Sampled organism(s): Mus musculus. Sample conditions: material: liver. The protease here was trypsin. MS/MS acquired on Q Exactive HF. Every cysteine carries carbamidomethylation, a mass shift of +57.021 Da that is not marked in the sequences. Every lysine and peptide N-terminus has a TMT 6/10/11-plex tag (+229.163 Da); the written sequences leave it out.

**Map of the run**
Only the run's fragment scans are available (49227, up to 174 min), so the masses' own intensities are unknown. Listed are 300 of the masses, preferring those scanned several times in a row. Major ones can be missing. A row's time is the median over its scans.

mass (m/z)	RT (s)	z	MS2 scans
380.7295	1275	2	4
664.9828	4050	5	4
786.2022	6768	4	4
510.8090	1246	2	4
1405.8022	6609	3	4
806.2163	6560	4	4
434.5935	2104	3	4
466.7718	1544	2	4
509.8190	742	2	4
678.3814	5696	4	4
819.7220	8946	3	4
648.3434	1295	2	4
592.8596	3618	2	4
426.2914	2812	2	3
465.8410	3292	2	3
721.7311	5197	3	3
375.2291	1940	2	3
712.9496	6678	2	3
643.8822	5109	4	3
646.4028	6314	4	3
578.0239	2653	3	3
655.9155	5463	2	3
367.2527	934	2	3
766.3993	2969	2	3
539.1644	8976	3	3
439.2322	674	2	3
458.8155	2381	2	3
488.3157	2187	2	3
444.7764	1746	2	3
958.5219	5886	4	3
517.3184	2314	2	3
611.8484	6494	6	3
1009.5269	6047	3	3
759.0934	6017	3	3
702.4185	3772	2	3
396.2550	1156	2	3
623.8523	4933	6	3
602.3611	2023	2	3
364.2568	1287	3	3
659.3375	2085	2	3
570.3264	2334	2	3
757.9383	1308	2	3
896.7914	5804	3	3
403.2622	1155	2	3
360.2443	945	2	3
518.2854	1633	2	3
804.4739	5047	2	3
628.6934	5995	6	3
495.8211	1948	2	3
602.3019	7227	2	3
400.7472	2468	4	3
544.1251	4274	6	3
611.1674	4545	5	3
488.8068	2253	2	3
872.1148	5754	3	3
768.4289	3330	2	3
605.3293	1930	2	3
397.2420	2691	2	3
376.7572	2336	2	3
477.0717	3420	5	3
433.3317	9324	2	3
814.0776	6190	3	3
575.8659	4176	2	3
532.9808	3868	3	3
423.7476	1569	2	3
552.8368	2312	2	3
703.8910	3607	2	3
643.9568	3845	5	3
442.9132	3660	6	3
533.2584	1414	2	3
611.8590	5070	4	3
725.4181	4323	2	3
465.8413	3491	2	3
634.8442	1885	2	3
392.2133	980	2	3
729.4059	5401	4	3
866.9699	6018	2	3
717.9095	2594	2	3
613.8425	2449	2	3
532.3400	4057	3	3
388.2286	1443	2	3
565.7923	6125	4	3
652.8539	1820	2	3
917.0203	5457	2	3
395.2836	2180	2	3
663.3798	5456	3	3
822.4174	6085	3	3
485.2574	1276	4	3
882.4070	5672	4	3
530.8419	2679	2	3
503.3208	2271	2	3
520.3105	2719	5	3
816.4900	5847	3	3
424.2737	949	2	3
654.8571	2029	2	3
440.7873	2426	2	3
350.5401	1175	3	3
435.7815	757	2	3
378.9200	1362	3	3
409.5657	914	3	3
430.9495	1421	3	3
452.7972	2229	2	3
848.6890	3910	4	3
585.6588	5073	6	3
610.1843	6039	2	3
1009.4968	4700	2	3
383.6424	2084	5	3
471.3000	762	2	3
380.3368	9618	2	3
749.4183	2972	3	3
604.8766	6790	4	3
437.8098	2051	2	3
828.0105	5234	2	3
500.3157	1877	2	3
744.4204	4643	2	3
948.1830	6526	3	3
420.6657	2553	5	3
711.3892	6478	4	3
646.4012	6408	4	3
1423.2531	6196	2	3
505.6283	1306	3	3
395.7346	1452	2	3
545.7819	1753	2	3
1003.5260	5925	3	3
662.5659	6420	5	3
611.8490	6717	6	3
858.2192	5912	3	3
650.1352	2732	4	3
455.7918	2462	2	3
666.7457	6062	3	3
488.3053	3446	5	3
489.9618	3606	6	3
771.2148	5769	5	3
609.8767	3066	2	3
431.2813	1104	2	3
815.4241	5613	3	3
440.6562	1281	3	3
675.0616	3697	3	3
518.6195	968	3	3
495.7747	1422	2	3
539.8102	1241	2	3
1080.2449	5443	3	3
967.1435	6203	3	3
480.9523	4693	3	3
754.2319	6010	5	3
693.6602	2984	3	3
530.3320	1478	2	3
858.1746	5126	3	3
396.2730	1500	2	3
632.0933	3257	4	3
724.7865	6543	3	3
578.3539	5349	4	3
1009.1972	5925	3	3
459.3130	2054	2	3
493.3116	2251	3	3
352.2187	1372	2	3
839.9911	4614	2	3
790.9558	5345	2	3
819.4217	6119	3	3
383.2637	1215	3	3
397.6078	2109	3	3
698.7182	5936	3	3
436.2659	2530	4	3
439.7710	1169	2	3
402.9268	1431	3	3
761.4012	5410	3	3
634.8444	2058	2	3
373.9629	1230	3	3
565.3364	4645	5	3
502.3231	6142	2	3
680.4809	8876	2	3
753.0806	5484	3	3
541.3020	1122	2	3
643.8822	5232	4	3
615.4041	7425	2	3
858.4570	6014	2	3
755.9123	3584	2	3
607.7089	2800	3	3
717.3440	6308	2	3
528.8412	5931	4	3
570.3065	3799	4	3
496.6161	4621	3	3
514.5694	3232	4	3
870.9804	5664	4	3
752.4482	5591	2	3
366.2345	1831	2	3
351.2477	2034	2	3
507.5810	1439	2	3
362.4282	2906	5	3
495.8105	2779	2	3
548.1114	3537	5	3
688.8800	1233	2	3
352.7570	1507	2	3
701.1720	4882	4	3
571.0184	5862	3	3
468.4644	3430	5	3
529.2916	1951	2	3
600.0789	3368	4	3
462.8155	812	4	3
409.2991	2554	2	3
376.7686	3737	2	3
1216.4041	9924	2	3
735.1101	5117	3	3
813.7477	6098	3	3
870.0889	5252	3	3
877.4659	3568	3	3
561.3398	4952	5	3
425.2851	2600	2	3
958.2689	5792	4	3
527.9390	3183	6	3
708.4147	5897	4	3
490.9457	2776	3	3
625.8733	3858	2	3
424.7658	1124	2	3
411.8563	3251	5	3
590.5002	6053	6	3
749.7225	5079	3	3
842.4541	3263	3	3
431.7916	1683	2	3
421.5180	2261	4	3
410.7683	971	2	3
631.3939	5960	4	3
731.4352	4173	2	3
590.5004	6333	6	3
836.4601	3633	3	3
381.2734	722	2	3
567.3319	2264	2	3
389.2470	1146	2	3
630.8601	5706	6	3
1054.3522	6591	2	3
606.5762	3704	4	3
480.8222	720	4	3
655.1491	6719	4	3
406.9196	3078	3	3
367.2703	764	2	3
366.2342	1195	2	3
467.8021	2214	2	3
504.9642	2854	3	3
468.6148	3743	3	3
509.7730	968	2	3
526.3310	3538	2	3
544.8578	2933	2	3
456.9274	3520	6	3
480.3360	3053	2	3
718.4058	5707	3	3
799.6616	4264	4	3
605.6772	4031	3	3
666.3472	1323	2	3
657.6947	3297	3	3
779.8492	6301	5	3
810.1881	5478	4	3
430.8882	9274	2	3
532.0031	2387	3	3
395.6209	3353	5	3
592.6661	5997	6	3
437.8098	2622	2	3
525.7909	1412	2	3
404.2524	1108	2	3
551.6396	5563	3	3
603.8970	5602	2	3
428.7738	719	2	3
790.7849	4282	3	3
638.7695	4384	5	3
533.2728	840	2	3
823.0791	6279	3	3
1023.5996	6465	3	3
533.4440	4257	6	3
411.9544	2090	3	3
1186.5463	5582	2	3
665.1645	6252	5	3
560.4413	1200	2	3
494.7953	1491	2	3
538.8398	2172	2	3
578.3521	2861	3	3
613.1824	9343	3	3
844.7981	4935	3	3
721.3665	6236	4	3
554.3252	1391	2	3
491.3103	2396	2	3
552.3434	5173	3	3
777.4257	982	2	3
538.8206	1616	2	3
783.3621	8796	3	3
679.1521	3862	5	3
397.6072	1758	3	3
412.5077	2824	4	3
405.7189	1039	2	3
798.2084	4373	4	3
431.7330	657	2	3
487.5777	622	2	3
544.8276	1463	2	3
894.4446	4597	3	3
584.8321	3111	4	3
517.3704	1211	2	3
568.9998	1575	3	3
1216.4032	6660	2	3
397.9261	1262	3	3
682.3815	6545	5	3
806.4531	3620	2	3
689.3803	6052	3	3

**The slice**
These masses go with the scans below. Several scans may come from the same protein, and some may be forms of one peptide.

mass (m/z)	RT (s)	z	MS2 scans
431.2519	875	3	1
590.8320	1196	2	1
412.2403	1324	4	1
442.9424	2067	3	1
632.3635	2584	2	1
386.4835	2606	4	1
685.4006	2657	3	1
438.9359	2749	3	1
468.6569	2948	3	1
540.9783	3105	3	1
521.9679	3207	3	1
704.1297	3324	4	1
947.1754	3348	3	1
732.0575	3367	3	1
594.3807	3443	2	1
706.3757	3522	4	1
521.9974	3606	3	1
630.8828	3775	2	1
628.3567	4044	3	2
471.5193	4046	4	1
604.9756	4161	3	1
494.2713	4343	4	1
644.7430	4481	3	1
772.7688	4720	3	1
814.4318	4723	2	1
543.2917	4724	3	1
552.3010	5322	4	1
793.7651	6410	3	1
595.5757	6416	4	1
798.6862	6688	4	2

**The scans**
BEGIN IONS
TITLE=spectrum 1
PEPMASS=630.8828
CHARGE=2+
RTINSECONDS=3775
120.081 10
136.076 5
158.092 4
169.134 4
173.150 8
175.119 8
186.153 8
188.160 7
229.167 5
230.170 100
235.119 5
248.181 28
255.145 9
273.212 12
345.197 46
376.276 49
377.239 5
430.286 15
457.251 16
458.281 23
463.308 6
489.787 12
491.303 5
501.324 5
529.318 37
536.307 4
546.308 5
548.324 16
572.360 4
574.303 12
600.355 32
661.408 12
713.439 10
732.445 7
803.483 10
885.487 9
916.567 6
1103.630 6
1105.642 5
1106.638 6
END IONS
Matches:
1. DLAALGDK: 99%
Protein: Spectrin alpha chain, non-erythrocytic 1 (Sptan1, P16546)
Ions assigned:
- 376.276: y_1
- 491.303: y_2
- 548.324: y_3
- 661.408: y_4
- 732.445: y_5
- 803.483: y_6
- 916.567: y_7
- 345.197: b_1
- 458.281: b_2
- 529.318: b_3
- 600.355: b_4
- 713.439: b_5
- 885.487: b_7
- 430.286: a_2
- 501.324: a_3
- 572.360: a_4
- 230.170: intact tag

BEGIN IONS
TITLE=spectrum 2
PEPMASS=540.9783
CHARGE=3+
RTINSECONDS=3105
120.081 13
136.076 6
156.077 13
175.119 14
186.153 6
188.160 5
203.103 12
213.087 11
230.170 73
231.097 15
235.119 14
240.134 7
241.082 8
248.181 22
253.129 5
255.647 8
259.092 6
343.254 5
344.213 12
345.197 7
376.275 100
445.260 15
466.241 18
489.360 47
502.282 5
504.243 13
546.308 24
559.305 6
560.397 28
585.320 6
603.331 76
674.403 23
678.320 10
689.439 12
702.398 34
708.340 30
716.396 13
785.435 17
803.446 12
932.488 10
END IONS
Matches:
1. NTTGVTEEALK: 99%
Protein: Spectrin alpha chain, non-erythrocytic 1 (Sptan1, P16546)
Ions assigned:
- 376.275: y_1
- 489.360: y_2
- 560.397: y_3
- 689.439: y_4
- 344.213: b_1
- 445.260: b_2
- 546.308: b_3
- 603.331: b_4
- 702.398: b_5
- 803.446: b_6
- 932.488: b_7
- 585.320: b_4-H2O
- 785.435: b_6-H2O
- 674.403: a_5
- 203.103: internal-TT
- 213.087: internal-TE-H2O
- 231.097: internal-TE
- 241.082: internal-EE-H2O
- 259.092: internal-EE
- 230.170: intact tag

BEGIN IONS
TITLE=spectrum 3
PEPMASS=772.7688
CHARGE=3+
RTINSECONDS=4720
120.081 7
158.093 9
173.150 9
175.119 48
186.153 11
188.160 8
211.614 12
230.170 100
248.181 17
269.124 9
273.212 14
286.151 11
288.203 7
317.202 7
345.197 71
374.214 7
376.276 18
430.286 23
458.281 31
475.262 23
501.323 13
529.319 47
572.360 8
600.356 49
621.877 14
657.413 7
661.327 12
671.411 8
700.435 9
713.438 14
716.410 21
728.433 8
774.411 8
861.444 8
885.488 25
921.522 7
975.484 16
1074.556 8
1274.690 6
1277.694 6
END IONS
Compared with scan 1, this peptide measures about 1055.53 Da heavier. Recurring here: that scan's b_1, b_2, b_3, b_4, b_5 and b_7.
Matches:
1. DLAALGDKVNSLGETAQR: 99%
Protein: Spectrin alpha chain, non-erythrocytic 1 (Sptan1, P16546)
Ions assigned:
- 175.119: y_1
- 374.214: y_3
- 475.262: y_4
- 661.327: y_6
- 774.411: y_7
- 861.444: y_8
- 975.484: y_9
- 1074.556: y_10
- 716.410: y_11++
- 345.197: b_1
- 458.281: b_2
- 529.319: b_3
- 600.356: b_4
- 713.438: b_5
- 885.488: b_7
- 621.877: b_8++
- 671.411: b_9++
- 728.433: b_10++
- 921.522: b_14++
- 158.093: y_1-NH3
- 286.151: y_2-NH3
- 317.202: a_1
- 430.286: a_2
- 501.323: a_3
- 572.360: a_4
- 230.170: intact tag

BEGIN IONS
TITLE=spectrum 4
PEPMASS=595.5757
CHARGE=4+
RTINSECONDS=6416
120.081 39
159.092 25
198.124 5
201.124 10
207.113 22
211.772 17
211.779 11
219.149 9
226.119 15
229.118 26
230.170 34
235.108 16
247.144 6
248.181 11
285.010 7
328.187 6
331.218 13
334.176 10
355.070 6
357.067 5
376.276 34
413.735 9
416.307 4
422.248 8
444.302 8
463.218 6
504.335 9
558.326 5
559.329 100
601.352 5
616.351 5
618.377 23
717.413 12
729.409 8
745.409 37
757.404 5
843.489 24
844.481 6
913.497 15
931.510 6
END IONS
Matches:
1. TIDWVSFVEVMPQNQK: 99%
Protein: ATP synthase peripheral stalk subunit d, mitochondrial (Atp5pd, Q9DCX2)
Ions assigned:
- 376.276: y_1
- 504.335: y_2
- 618.377: y_3
- 843.489: y_5
- 422.248: y_5++
- 331.218: b_1
- 444.302: b_2
- 559.329: b_3
- 745.409: b_4
- 844.481: b_5
- 931.510: b_6
- 601.352: y_3-NH3
- 729.409: y_4-NH3
- 413.735: y_5-NH3++
- 913.497: b_6-H2O
- 416.307: a_2
- 717.413: a_4
- 198.124: internal-PQ-CO
- 201.124: internal-ID-CO
- 207.113: internal-SF-CO
- 219.149: internal-FV-CO
- 226.119: internal-PQ
- 229.118: internal-ID
- 235.108: internal-SF
- 247.144: internal-FV
- 328.187: internal-VEV
- 334.176: internal-VSF
- 463.218: internal-SFVE
- 120.081: F immonium
- 159.092: W immonium
- 230.170: intact tag

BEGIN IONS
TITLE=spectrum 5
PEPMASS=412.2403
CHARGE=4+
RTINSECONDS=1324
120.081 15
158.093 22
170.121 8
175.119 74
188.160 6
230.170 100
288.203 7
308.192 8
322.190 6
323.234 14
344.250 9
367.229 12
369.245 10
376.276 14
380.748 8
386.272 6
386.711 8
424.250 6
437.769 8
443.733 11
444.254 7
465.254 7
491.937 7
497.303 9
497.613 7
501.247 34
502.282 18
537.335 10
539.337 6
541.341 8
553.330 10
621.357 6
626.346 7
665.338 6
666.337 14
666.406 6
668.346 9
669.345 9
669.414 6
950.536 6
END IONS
Matches:
1. RQEENDKLR: 99%
Protein: Spectrin alpha chain, non-erythrocytic 1 (Sptan1, P16546)
Ions assigned:
- 175.119: y_1
- 288.203: y_2
- 323.234: y_3++
- 380.748: y_4++
- 437.769: y_5++
- 386.272: b_1
- 322.190: b_3++
- 386.711: b_4++
- 443.733: b_5++
- 501.247: b_6++
- 158.093: y_1-NH3
- 497.303: b_2-NH3
- 626.346: b_3-NH3
- 230.170: intact tag

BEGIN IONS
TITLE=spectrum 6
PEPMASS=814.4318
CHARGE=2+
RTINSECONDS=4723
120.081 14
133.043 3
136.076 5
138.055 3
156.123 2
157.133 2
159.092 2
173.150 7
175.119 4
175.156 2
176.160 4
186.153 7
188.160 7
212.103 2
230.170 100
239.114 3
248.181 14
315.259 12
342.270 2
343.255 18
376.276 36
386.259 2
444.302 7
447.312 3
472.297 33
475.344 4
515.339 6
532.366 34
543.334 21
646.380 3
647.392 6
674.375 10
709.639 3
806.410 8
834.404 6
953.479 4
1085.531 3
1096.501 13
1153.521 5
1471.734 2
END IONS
Matches:
1. LEAMCFDGVK: 99%
Protein: Eukaryotic translation initiation factor 1A, X-chromosomal (Eif1ax, Q8BMJ3)
Ions assigned:
- 376.276: y_1
- 475.344: y_2
- 532.366: y_3
- 647.392: y_4
- 1085.531: y_7
- 343.255: b_1
- 472.297: b_2
- 543.334: b_3
- 674.375: b_4
- 834.404: b_5
- 1096.501: b_7
- 1153.521: b_8
- 315.259: a_1
- 444.302: a_2
- 515.339: a_3
- 646.380: a_4
- 806.410: a_5
- 120.081: F immonium
- 133.043: C(cam) immonium
- 230.170: intact tag

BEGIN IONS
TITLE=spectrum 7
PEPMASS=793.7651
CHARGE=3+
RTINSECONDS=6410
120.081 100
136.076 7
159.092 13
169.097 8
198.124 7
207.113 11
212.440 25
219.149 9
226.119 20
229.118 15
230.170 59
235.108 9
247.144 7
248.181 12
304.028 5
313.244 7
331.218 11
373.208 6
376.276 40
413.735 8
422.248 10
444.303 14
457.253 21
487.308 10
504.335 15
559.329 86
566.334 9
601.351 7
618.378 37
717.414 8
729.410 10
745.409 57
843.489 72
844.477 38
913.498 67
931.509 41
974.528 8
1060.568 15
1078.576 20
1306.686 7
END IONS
The same neutral mass as scan 4, in a different charge state and at about the same time. Recurring here: that scan's b_4, b_5, b_6, y_1, y_2, y_3, y_5 and y_5++.
Matches:
1. TIDWVSFVEVMPQNQK: 99%
Protein: ATP synthase peripheral stalk subunit d, mitochondrial (Atp5pd, Q9DCX2)
Ions assigned:
- 376.276: y_1
- 504.335: y_2
- 618.378: y_3
- 843.489: y_5
- 422.248: y_5++
- 974.528: y_6
- 331.218: b_1
- 444.303: b_2
- 559.329: b_3
- 745.409: b_4
- 844.477: b_5
- 931.509: b_6
- 1078.576: b_7
- 1306.686: b_9
- 487.308: y_2-NH3
- 601.351: y_3-NH3
- 729.410: y_4-NH3
- 413.735: y_5-NH3++
- 913.498: b_6-H2O
- 1060.568: b_7-H2O
- 717.414: a_4
- 198.124: internal-PQ-CO
- 207.113: internal-SF-CO
- 219.149: internal-FV-CO
- 226.119: internal-PQ
- 229.118: internal-ID
- 235.108: internal-SF
- 247.144: internal-FV
- 120.081: F immonium
- 159.092: W immonium
- 230.170: intact tag

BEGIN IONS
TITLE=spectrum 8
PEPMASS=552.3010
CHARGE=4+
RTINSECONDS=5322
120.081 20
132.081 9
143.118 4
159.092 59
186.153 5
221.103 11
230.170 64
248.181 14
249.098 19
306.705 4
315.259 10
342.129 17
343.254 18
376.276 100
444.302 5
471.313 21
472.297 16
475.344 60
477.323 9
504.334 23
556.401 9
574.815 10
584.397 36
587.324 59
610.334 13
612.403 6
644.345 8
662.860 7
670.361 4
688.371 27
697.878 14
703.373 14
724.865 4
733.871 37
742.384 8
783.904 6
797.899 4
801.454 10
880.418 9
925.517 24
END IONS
Matches:
1. LEDTLWAGLTDQHVK with a sodium ion in place of a proton (+21.982 Da) (unlocalised): 90%
Protein: 3-ketoacyl-CoA thiolase, mitochondrial (Acaa2, Q8BWT1)
Ions assigned:
- 376.276: y_1
- 475.344: y_2
- 612.403: y_3
- 306.705: y_3++
- 574.815: y_8++
- 610.334: y_9++
- 703.373: y_10++
- 343.254: b_1
- 472.297: b_2
- 587.324: b_3
- 688.371: b_4
- 801.454: b_5
- 670.361: b_4-H2O
- 315.259: a_1
- 444.302: a_2
- 159.092: W immonium
- 230.170: intact tag

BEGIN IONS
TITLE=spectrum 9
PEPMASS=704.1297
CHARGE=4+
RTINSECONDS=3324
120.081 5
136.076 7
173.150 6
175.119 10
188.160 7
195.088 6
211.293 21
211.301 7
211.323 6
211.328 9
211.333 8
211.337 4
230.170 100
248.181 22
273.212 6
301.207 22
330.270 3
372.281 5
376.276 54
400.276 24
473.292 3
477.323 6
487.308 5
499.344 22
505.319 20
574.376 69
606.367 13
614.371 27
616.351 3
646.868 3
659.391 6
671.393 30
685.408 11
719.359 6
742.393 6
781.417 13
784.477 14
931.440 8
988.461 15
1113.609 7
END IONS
Matches:
1. AVVN(+0.98)GLASGNHGPDKDMDPTK isolated at M+2: 90%
Protein: Sorbin and SH3 domain-containing protein 1 (Sorbs1, Q62417)
Ions assigned:
- 376.276: y_1
- 477.323: y_2
- 574.376: y_3
- 646.868: y_7++
- 781.417: y_10++
- 301.207: b_1
- 400.276: b_2
- 499.344: b_3
- 614.371: b_4
- 671.393: b_5
- 784.477: b_6
- 1113.609: b_10
- 273.212: a_1
- 372.281: a_2
- 195.088: internal-HG
- 473.292: internal-DK
- 719.359: internal-DKDM
- 931.440: internal-PDKDMD
- 230.170: intact tag

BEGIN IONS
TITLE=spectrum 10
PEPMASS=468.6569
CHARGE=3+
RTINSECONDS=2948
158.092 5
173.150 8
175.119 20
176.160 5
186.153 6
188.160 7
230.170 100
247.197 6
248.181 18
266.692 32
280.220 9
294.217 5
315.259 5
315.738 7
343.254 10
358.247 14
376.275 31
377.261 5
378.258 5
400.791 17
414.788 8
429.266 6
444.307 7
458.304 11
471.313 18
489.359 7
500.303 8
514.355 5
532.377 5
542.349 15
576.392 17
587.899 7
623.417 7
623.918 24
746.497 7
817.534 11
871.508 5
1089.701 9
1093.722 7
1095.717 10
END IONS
Matches:
1. KAGLSLK: 99%
Protein: 3-ketoacyl-CoA thiolase, mitochondrial (Acaa2, Q8BWT1)
Ions assigned:
- 376.275: y_1
- 489.359: y_2
- 576.392: y_3
- 746.497: y_5
- 817.534: y_6
- 294.217: b_1++
- 358.247: b_3++
- 414.788: b_4++
- 458.304: b_5++
- 230.170: intact tag

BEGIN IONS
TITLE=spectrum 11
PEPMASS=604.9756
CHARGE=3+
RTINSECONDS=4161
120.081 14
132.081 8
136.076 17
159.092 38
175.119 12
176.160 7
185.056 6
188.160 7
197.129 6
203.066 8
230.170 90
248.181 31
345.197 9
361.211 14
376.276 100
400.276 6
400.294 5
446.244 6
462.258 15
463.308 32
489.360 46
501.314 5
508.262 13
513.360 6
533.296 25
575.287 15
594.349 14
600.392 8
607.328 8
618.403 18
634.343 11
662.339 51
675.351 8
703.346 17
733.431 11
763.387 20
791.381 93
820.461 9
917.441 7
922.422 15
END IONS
Matches:
1. MTAEEMASDELK: 99%
Protein: Transcription elongation factor A protein 1 (Tcea1, P10711)
Ions assigned:
- 376.276: y_1
- 489.360: y_2
- 618.403: y_3
- 733.431: y_4
- 820.461: y_5
- 361.211: b_1
- 462.258: b_2
- 533.296: b_3
- 662.339: b_4
- 791.381: b_5
- 922.422: b_6
- 600.392: y_3-H2O
- 634.343: a_4
- 763.387: a_5
- 185.056: internal-SD-H2O
- 203.066: internal-SD
- 230.170: intact tag

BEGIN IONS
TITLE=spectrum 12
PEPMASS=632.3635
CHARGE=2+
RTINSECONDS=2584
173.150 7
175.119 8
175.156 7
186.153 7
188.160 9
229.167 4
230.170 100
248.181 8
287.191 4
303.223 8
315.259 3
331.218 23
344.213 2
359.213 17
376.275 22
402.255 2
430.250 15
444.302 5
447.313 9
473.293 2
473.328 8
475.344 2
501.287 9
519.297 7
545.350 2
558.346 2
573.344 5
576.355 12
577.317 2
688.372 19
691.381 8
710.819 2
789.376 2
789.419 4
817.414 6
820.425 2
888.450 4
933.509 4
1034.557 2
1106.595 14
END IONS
Matches:
1. TLEDEAK: 99%
Protein: Myosin-9 (Myh9, Q8VDD5)
Ions assigned:
- 376.275: y_1
- 447.313: y_2
- 576.355: y_3
- 691.381: y_4
- 820.425: y_5
- 933.509: y_6
- 331.218: b_1
- 444.302: b_2
- 573.344: b_3
- 688.372: b_4
- 817.414: b_5
- 888.450: b_6
- 558.346: y_3-H2O
- 303.223: a_1
- 545.350: a_3
- 789.419: a_5
- 230.170: intact tag

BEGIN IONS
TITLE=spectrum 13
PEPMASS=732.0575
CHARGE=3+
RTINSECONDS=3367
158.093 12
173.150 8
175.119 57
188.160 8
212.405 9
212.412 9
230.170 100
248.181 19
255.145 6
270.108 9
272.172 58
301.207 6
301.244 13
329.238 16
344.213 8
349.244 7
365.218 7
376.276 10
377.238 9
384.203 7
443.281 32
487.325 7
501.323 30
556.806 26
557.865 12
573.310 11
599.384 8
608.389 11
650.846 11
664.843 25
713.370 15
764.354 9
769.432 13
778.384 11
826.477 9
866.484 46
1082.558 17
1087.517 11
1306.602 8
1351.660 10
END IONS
Matches:
1. VNPFRPGDSEPPVAAGAQR: 90%
Protein: Zyxin (Zyx, Q62523)
Ions assigned:
- 175.119: y_1
- 573.310: y_6
- 769.432: y_8
- 866.484: y_9
- 1082.558: y_11
- 1351.660: y_14
- 329.238: b_1
- 443.281: b_2
- 556.806: b_8++
- 664.843: b_10++
- 713.370: b_11++
- 158.093: y_1-NH3
- 826.477: b_5-NH3
- 301.244: a_1
- 270.108: internal-PGD
- 365.218: internal-PPVA
- 230.170: intact tag

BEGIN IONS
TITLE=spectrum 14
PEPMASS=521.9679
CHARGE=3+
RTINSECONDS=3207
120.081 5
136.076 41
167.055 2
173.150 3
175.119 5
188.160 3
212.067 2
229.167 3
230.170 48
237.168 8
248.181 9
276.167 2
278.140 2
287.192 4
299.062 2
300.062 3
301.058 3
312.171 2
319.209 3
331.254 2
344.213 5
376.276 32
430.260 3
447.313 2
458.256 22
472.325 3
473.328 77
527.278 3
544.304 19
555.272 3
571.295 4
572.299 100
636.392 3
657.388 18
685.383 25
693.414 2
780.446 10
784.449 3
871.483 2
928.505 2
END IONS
Matches:
1. GGNNLVSGYPK: 99%
Protein: Hemopexin (Hpx, Q91X72)
Ions assigned:
- 376.276: y_1
- 473.328: y_2
- 237.168: y_2++
- 636.392: y_3
- 693.414: y_4
- 780.446: y_5
- 287.192: b_1
- 344.213: b_2
- 458.256: b_3
- 572.299: b_4
- 685.383: b_5
- 784.449: b_6
- 871.483: b_7
- 928.505: b_8
- 555.272: b_4-NH3
- 430.260: a_3
- 544.304: a_4
- 657.388: a_5
- 136.076: Y immonium
- 230.170: intact tag

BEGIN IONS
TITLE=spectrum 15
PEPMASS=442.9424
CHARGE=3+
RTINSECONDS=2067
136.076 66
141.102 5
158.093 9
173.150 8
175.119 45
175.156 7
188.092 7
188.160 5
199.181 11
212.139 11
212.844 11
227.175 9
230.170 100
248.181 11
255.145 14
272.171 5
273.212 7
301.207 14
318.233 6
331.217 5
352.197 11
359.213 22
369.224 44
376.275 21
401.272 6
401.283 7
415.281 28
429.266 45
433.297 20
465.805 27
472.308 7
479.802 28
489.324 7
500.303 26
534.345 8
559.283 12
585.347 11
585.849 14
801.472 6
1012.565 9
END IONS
Matches:
1. ELKEPPR: 99%
Protein: Dihydrofolate reductase (Dhfr, P00375)
Ions assigned:
- 175.119: y_1
- 272.171: y_2
- 369.224: y_3
- 359.213: b_1
- 415.281: b_3++
- 479.802: b_4++
- 158.093: y_1-NH3
- 255.145: y_2-NH3
- 352.197: y_3-NH3
- 331.217: a_1
- 230.170: intact tag

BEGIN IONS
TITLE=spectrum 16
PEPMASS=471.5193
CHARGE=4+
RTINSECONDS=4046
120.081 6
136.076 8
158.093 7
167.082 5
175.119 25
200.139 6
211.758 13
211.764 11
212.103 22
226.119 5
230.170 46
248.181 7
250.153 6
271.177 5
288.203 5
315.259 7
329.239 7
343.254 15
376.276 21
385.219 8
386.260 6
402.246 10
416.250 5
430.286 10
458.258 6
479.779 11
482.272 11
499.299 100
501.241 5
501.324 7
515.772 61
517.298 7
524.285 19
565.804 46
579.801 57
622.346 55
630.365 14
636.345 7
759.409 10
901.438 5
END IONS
Matches:
1. LSAEERDQLLPNLR: 99%
Protein: Pterin-4-alpha-carbinolamine dehydratase (Pcbd1, P61458)
Ions assigned:
- 175.119: y_1
- 288.203: y_2
- 402.246: y_3
- 499.299: y_4
- 250.153: y_4++
- 343.254: b_1
- 430.286: b_2
- 501.324: b_3
- 630.365: b_4
- 759.409: b_5
- 458.258: b_6++
- 515.772: b_7++
- 579.801: b_8++
- 636.345: b_9++
- 158.093: y_1-NH3
- 271.177: y_2-NH3
- 385.219: y_3-NH3
- 482.272: y_4-NH3
- 315.259: a_1
- 212.103: internal-PN
- 230.170: intact tag

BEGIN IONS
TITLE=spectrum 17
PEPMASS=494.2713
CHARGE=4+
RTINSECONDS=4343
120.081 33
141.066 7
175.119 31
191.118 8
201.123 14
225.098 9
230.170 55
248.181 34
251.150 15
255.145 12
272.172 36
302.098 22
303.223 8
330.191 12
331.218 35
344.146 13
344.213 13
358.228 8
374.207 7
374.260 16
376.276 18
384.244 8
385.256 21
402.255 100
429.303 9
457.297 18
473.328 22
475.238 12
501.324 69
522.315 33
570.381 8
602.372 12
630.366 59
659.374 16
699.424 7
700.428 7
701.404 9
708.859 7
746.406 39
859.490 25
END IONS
Matches:
1. TAVEAADDIISHHLPR: 99%
Protein: Probable imidazolonepropionase (Amdhd1, Q9DBA8)
Ions assigned:
- 175.119: y_1
- 272.172: y_2
- 385.256: y_3
- 522.315: y_4
- 659.374: y_5
- 330.191: y_5++
- 746.406: y_6
- 859.490: y_7
- 331.218: b_1
- 402.255: b_2
- 501.324: b_3
- 630.366: b_4
- 701.404: b_5
- 255.145: y_2-NH3
- 384.244: b_2-H2O
- 303.223: a_1
- 374.260: a_2
- 473.328: a_3
- 602.372: a_4
- 201.123: internal-IS
- 225.098: internal-SH
- 251.150: internal-HL
- 302.098: internal-ADD
- 344.146: internal-DDI
- 475.238: internal-ISHH
- 230.170: intact tag

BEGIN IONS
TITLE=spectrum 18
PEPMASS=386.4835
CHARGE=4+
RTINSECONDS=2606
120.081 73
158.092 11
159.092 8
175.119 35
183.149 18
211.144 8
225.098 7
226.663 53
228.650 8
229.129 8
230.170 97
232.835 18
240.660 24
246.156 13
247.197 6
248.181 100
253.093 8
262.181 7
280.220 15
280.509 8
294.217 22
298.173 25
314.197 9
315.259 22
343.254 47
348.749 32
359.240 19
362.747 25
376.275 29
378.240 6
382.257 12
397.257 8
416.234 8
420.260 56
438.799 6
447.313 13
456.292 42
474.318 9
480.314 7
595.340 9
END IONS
Matches:
1. KHN(+0.98)FTPLAR: 99%
Protein: 3-ketoacyl-CoA thiolase, mitochondrial (Acaa2, Q8BWT1)
Ions assigned:
- 175.119: y_1
- 246.156: y_2
- 359.240: y_3
- 456.292: y_4
- 228.650: y_4++
- 294.217: b_1++
- 362.747: b_2++
- 420.260: b_3++
- 280.509: b_3+++
- 158.092: y_1-NH3
- 229.129: y_2-NH3
- 120.081: F immonium
- 230.170: intact tag

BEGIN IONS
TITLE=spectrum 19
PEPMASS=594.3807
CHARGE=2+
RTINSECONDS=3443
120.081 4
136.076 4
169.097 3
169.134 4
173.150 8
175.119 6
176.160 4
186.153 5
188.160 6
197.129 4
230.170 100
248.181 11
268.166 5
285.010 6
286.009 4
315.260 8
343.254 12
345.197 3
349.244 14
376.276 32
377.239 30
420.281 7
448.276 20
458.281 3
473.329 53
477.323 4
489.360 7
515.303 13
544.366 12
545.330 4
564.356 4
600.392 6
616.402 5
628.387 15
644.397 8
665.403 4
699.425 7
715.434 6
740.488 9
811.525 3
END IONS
Matches:
1. FAPVAPK: 99%
Protein: Zyxin (Zyx, Q62523)
Ions assigned:
- 376.276: y_1
- 473.329: y_2
- 544.366: y_3
- 740.488: y_5
- 811.525: y_6
- 377.239: b_1
- 448.276: b_2
- 545.330: b_3
- 644.397: b_4
- 715.434: b_5
- 349.244: a_1
- 420.281: a_2
- 616.402: a_4
- 169.097: internal-AP
- 169.134: internal-PV-CO
- 197.129: internal-PV
- 268.166: internal-APV
- 120.081: F immonium
- 230.170: intact tag

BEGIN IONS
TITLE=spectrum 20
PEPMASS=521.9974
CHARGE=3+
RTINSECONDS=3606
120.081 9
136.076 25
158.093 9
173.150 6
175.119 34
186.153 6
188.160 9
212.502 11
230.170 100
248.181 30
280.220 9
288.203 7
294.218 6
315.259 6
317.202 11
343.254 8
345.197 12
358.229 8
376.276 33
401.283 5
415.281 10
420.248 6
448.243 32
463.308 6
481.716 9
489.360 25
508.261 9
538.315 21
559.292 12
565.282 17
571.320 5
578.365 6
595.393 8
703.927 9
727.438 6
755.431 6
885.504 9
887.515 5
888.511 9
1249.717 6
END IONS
Matches:
1. KLEMDLK: 99%
Protein: Myosin-9 (Myh9, Q8VDD5)
Ions assigned:
- 376.276: y_1
- 489.360: y_2
- 294.218: b_1++
- 415.281: b_3++
- 538.315: b_5++
- 230.170: intact tag

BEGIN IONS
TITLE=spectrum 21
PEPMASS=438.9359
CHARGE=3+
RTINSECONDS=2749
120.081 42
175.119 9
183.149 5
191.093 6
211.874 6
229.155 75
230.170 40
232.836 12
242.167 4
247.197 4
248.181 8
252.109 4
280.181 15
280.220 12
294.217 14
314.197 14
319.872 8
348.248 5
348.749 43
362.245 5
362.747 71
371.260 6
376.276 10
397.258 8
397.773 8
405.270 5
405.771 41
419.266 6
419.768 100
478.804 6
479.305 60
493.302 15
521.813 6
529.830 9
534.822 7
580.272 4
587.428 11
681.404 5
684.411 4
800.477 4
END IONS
Matches:
1. KHNFTPL: 90%
Protein: 3-ketoacyl-CoA thiolase, mitochondrial (Acaa2, Q8BWT1)
Ions assigned:
- 229.155: y_2
- 587.428: b_1
- 294.217: b_1++
- 362.747: b_2++
- 419.768: b_3++
- 493.302: b_4++
- 534.822: b_5-H2O++
- 252.109: internal-HN
- 120.081: F immonium
- 230.170: intact tag

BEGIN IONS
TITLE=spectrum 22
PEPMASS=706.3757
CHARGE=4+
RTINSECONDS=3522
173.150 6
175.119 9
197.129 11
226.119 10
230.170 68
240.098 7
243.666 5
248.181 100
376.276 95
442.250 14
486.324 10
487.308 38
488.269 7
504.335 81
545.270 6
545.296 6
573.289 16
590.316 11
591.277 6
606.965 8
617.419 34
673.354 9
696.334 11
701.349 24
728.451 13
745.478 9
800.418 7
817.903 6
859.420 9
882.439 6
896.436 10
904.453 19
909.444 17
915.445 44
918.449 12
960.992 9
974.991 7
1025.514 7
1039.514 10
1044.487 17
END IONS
Matches:
1. Q(-17.03)TMQVDEHARPQTTLEQLQK: 50%
2. QTMQ(-17.03)VDEHARPQTTLEQLQK: 25%
Protein: 3-ketoacyl-CoA thiolase, mitochondrial (Acaa2, Q8BWT1), if the peptide is right
Ions assigned under the best match:
- 376.276: y_1
- 504.335: y_2
- 617.419: y_3
- 745.478: y_4
- 442.250: b_2
- 573.289: b_3
- 701.349: b_4
- 800.418: b_5
- 915.445: b_6
- 1044.487: b_7
- 591.277: b_8++
- 545.270: b_12+++
- 918.449: b_14++
- 974.991: b_15++
- 1039.514: b_16++
- 486.324: y_2-H2O
- 487.308: y_2-NH3
- 728.451: y_4-NH3
- 696.334: b_10-NH3++
- 859.420: b_13-NH3++
- 909.444: b_14-H2O++
- 545.296: a_3
- 673.354: a_4
- 226.119: internal-PQ
- 230.170: intact tag

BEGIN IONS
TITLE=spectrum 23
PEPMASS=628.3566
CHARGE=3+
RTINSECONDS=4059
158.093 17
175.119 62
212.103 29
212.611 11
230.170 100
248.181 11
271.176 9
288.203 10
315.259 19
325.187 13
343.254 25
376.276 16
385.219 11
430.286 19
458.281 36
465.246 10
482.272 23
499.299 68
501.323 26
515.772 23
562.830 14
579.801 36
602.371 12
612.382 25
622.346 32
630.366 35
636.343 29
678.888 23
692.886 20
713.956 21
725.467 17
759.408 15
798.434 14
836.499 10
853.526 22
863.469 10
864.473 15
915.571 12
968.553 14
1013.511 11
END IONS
Same neutral mass as scan 16, at another charge and at about the same time. The peaks in common include that scan's b_4, b_5, b_7++, b_8++, b_9++, y_1, y_2 and y_4.
Matches:
1. LSAEERDQLLPNLR: 99%
Protein: Pterin-4-alpha-carbinolamine dehydratase (Pcbd1, P61458)
Ions assigned:
- 175.119: y_1
- 288.203: y_2
- 499.299: y_4
- 612.382: y_5
- 725.467: y_6
- 853.526: y_7
- 968.553: y_8
- 562.830: y_9++
- 343.254: b_1
- 430.286: b_2
- 501.323: b_3
- 630.366: b_4
- 759.408: b_5
- 515.772: b_7++
- 579.801: b_8++
- 636.343: b_9++
- 692.886: b_10++
- 798.434: b_12++
- 158.093: y_1-NH3
- 271.176: y_2-NH3
- 385.219: y_3-NH3
- 482.272: y_4-NH3
- 836.499: y_7-NH3
- 1013.511: b_7-NH3
- 315.259: a_1
- 602.371: a_4
- 212.103: internal-PN
- 325.187: internal-LPN
- 230.170: intact tag

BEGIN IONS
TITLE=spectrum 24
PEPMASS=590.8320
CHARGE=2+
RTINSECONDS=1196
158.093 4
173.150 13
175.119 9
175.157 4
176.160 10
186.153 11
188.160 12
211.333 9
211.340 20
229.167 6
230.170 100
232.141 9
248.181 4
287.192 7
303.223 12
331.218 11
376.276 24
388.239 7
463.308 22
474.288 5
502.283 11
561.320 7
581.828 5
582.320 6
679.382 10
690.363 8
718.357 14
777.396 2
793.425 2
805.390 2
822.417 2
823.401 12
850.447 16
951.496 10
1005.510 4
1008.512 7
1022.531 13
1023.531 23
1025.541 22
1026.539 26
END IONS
Matches:
1. TGNSESK: 98%
Protein: Microtubule-associated protein 4 (Map4, P27546)
Ions assigned:
- 376.276: y_1
- 463.308: y_2
- 679.382: y_4
- 793.425: y_5
- 850.447: y_6
- 331.218: b_1
- 388.239: b_2
- 502.283: b_3
- 718.357: b_5
- 805.390: b_6
- 303.223: a_1
- 474.288: a_3
- 690.363: a_5
- 777.396: a_6
- 581.828: precursor-H2O++
- 582.320: precursor-NH3++
- 230.170: intact tag

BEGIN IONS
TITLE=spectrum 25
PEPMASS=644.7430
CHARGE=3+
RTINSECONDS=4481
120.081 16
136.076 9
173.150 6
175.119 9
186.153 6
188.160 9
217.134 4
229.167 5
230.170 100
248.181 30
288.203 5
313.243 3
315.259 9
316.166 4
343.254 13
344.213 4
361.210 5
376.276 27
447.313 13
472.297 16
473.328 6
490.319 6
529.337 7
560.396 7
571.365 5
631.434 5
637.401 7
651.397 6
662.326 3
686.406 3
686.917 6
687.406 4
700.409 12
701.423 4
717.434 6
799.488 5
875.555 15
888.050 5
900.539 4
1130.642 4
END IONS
Matches:
1. IEVEKPFAIAK: 99%
Protein: Peptidyl-prolyl cis-trans isomerase B (Ppib, P24369)
Ions assigned:
- 376.276: y_1
- 447.313: y_2
- 560.396: y_3
- 631.434: y_4
- 875.555: y_6
- 343.254: b_1
- 472.297: b_2
- 571.365: b_3
- 700.409: b_4
- 529.337: b_5++
- 651.397: b_7++
- 686.917: b_8++
- 315.259: a_1
- 316.166: internal-PFA
- 120.081: F immonium
- 230.170: intact tag

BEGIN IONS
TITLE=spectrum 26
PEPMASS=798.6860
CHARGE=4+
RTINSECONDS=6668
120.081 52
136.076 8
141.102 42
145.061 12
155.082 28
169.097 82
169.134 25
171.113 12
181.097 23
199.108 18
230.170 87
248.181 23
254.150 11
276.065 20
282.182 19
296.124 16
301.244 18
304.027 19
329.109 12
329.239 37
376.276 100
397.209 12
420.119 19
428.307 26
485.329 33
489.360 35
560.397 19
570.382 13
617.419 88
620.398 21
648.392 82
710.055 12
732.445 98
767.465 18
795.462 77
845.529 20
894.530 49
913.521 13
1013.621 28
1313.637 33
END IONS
Matches:
1. VVGYFVSGCDPTIMGIGPVPAIN(+0.98)GALK: 99%
Protein: 3-ketoacyl-CoA thiolase, mitochondrial (Acaa2, Q8BWT1)
Ions assigned:
- 376.276: y_1
- 489.360: y_2
- 560.397: y_3
- 617.419: y_4
- 732.445: y_5
- 845.529: y_6
- 1013.621: y_8
- 329.239: b_1
- 428.307: b_2
- 485.329: b_3
- 648.392: b_4
- 795.462: b_5
- 894.530: b_6
- 1313.637: b_10
- 301.244: a_1
- 620.398: a_4
- 767.465: a_5
- 141.102: internal-PA-CO
- 145.061: internal-SG
- 155.082: internal-GP
- 169.097: internal-PA
- 171.113: internal-GI
- 181.097: internal-PT-H2O
- 199.108: internal-PT
- 254.150: internal-GPV
- 276.065: internal-CD
- 282.182: internal-PAI
- 397.209: internal-PAIN(+0.98)
- 420.119: internal-SGCD
- 120.081: F immonium
- 136.076: Y immonium
- 230.170: intact tag

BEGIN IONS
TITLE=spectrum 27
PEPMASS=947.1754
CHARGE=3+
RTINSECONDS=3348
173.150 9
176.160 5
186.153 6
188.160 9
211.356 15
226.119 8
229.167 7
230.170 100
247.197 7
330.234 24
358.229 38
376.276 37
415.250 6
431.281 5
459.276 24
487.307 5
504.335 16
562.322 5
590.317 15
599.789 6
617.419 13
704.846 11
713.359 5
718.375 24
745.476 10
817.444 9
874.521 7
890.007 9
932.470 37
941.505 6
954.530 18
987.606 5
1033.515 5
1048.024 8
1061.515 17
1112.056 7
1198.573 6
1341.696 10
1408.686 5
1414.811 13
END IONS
Matches:
1. QTMQVDEHARPQTTLEQLQK: 99%
Protein: 3-ketoacyl-CoA thiolase, mitochondrial (Acaa2, Q8BWT1)
Ions assigned:
- 376.276: y_1
- 504.335: y_2
- 617.419: y_3
- 745.476: y_4
- 874.521: y_5
- 987.606: y_6
- 1414.811: y_10
- 890.007: y_13++
- 954.530: y_14++
- 358.229: b_1
- 459.276: b_2
- 590.317: b_3
- 718.375: b_4
- 817.444: b_5
- 932.470: b_6
- 1061.515: b_7
- 1198.573: b_8
- 599.789: b_8++
- 713.359: b_10++
- 1048.024: b_16++
- 1112.056: b_17++
- 487.307: y_2-NH3
- 1408.686: b_10-NH3
- 704.846: b_10-NH3++
- 330.234: a_1
- 431.281: a_2
- 562.322: a_3
- 1033.515: a_7
- 941.505: precursor-NH3+++
- 226.119: internal-PQ
- 230.170: intact tag

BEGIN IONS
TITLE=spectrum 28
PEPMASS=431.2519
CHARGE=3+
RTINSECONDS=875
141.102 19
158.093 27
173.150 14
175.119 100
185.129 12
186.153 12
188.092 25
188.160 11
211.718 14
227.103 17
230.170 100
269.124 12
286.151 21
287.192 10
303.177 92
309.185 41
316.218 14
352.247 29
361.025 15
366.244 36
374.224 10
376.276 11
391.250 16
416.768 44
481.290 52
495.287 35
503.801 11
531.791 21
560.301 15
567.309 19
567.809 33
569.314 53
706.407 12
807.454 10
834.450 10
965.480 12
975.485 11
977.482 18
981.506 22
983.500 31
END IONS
Matches:
1. GSKEEQR: 98%
Protein: Mitochondrial fission 1 protein (Fis1, Q9CQ92)
Ions assigned:
- 175.119: y_1
- 303.177: y_2
- 287.192: b_1
- 374.224: b_2
- 366.244: b_3++
- 495.287: b_5++
- 158.093: y_1-NH3
- 286.151: y_2-NH3
- 230.170: intact tag

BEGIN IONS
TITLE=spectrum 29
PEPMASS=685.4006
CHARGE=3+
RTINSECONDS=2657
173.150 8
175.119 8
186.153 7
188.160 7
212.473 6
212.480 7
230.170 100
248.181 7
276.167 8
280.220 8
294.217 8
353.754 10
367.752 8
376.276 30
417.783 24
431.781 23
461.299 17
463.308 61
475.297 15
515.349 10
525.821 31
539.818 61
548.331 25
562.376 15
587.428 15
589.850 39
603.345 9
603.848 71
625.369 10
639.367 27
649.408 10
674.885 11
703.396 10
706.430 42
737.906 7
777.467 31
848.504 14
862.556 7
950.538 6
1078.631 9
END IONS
Matches:
1. KFQSEQAAGSVSK: 99%
Protein: Mitochondrial fission 1 protein (Fis1, Q9CQ92)
Ions assigned:
- 376.276: y_1
- 463.308: y_2
- 562.376: y_3
- 649.408: y_4
- 706.430: y_5
- 777.467: y_6
- 848.504: y_7
- 587.428: b_1
- 294.217: b_1++
- 367.752: b_2++
- 862.556: b_3
- 431.781: b_3++
- 475.297: b_4++
- 1078.631: b_5
- 539.818: b_5++
- 603.848: b_6++
- 639.367: b_7++
- 674.885: b_8++
- 703.396: b_9++
- 737.906: b_10-H2O++
- 230.170: intact tag

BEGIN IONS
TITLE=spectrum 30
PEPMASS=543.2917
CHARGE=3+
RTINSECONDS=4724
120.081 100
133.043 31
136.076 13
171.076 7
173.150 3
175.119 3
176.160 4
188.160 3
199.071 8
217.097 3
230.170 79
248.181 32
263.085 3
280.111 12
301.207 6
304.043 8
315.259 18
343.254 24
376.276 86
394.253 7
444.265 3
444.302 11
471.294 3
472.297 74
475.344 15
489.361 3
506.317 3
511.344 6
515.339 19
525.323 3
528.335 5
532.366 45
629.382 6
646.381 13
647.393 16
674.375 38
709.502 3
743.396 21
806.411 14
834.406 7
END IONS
Same neutral mass as scan 6, at another charge and at about the same time. The peaks in common include that scan's b_1, b_2, b_4, b_5, y_1, y_2, y_3 and y_4.
Matches:
1. LEAMCFDGVK: 99%
Protein: Eukaryotic translation initiation factor 1A, X-chromosomal (Eif1ax, Q8BMJ3)
Ions assigned:
- 376.276: y_1
- 475.344: y_2
- 532.366: y_3
- 647.393: y_4
- 343.254: b_1
- 472.297: b_2
- 674.375: b_4
- 834.406: b_5
- 629.382: y_4-H2O
- 525.323: b_3-H2O
- 315.259: a_1
- 444.302: a_2
- 515.339: a_3
- 646.381: a_4
- 806.411: a_5
- 120.081: F immonium
- 133.043: C(cam) immonium
- 230.170: intact tag

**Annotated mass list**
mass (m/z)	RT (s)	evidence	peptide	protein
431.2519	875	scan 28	GSKEEQR	Fis1
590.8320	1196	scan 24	TGNSESK	Map4
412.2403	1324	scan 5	RQEENDKLR	Sptan1
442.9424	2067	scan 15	ELKEPPR	Dhfr
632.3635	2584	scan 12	TLEDEAK	Myh9
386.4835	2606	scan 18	KHN(+0.98)FTPLAR	Acaa2
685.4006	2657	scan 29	KFQSEQAAGSVSK	Fis1
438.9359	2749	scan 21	KHNFTPL	Acaa2
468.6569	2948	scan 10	KAGLSLK	Acaa2
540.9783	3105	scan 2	NTTGVTEEALK	Sptan1
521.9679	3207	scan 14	GGNNLVSGYPK	Hpx
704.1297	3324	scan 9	AVVN(+0.98)GLASGNHGPDKDMDPTK isolated at M+2	Sorbs1
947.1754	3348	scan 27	QTMQVDEHARPQTTLEQLQK	Acaa2
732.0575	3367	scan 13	VNPFRPGDSEPPVAAGAQR	Zyx
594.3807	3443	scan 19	FAPVAPK	Zyx
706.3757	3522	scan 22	Q(-17.03)TMQVDEHARPQTTLEQLQK (uncertain)	Acaa2, if the peptide is right
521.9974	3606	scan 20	KLEMDLK	Myh9
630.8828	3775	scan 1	DLAALGDK	Sptan1
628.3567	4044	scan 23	LSAEERDQLLPNLR	Pcbd1
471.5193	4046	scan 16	LSAEERDQLLPNLR	Pcbd1
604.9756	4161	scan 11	MTAEEMASDELK	Tcea1
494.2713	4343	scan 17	TAVEAADDIISHHLPR	Amdhd1
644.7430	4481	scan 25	IEVEKPFAIAK	Ppib
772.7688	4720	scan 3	DLAALGDKVNSLGETAQR	Sptan1
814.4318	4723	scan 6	LEAMCFDGVK	Eif1ax
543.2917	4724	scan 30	LEAMCFDGVK	Eif1ax
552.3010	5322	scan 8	LEDTLWAGLTDQHVK and a sodium ion in place of a proton (+21.982 Da), position not fixed by the fragments	Acaa2
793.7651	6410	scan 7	TIDWVSFVEVMPQNQK	Atp5pd
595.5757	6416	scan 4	TIDWVSFVEVMPQNQK	Atp5pd
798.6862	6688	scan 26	VVGYFVSGCDPTIMGIGPVPAIN(+0.98)GALK	Acaa2

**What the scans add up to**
- Scans 1, 2, 3 and 5: 4 peptides of Spectrin alpha chain, non-erythrocytic 1 (Sptan1, P16546). These scans cover residues 1281-1298, 2199-2207 and 2316-2326 of its 2472 residues.
- Scans 8, 10, 18, 21, 26 and 27: 6 peptides of 3-ketoacyl-CoA thiolase, mitochondrial (Acaa2, Q8BWT1). These scans cover residues 144-158, 215-234 and 270-312 of its 397 residues. Scan 22 may belong here too.
- Scans 12 and 20: 2 peptides of Myosin-9 (Myh9, Q8VDD5). These scans cover residues 1175-1181 and 1614-1620 of its 1960 residues.
- Scans 13 and 19: 2 peptides of Zyxin (Zyx, Q62523). These scans cover residues 36-54 and 257-263 of its 564 residues.
- Scans 28 and 29: 2 peptides of Mitochondrial fission 1 protein (Fis1, Q9CQ92). These scans cover residues 20-32 and 65-71 of its 152 residues.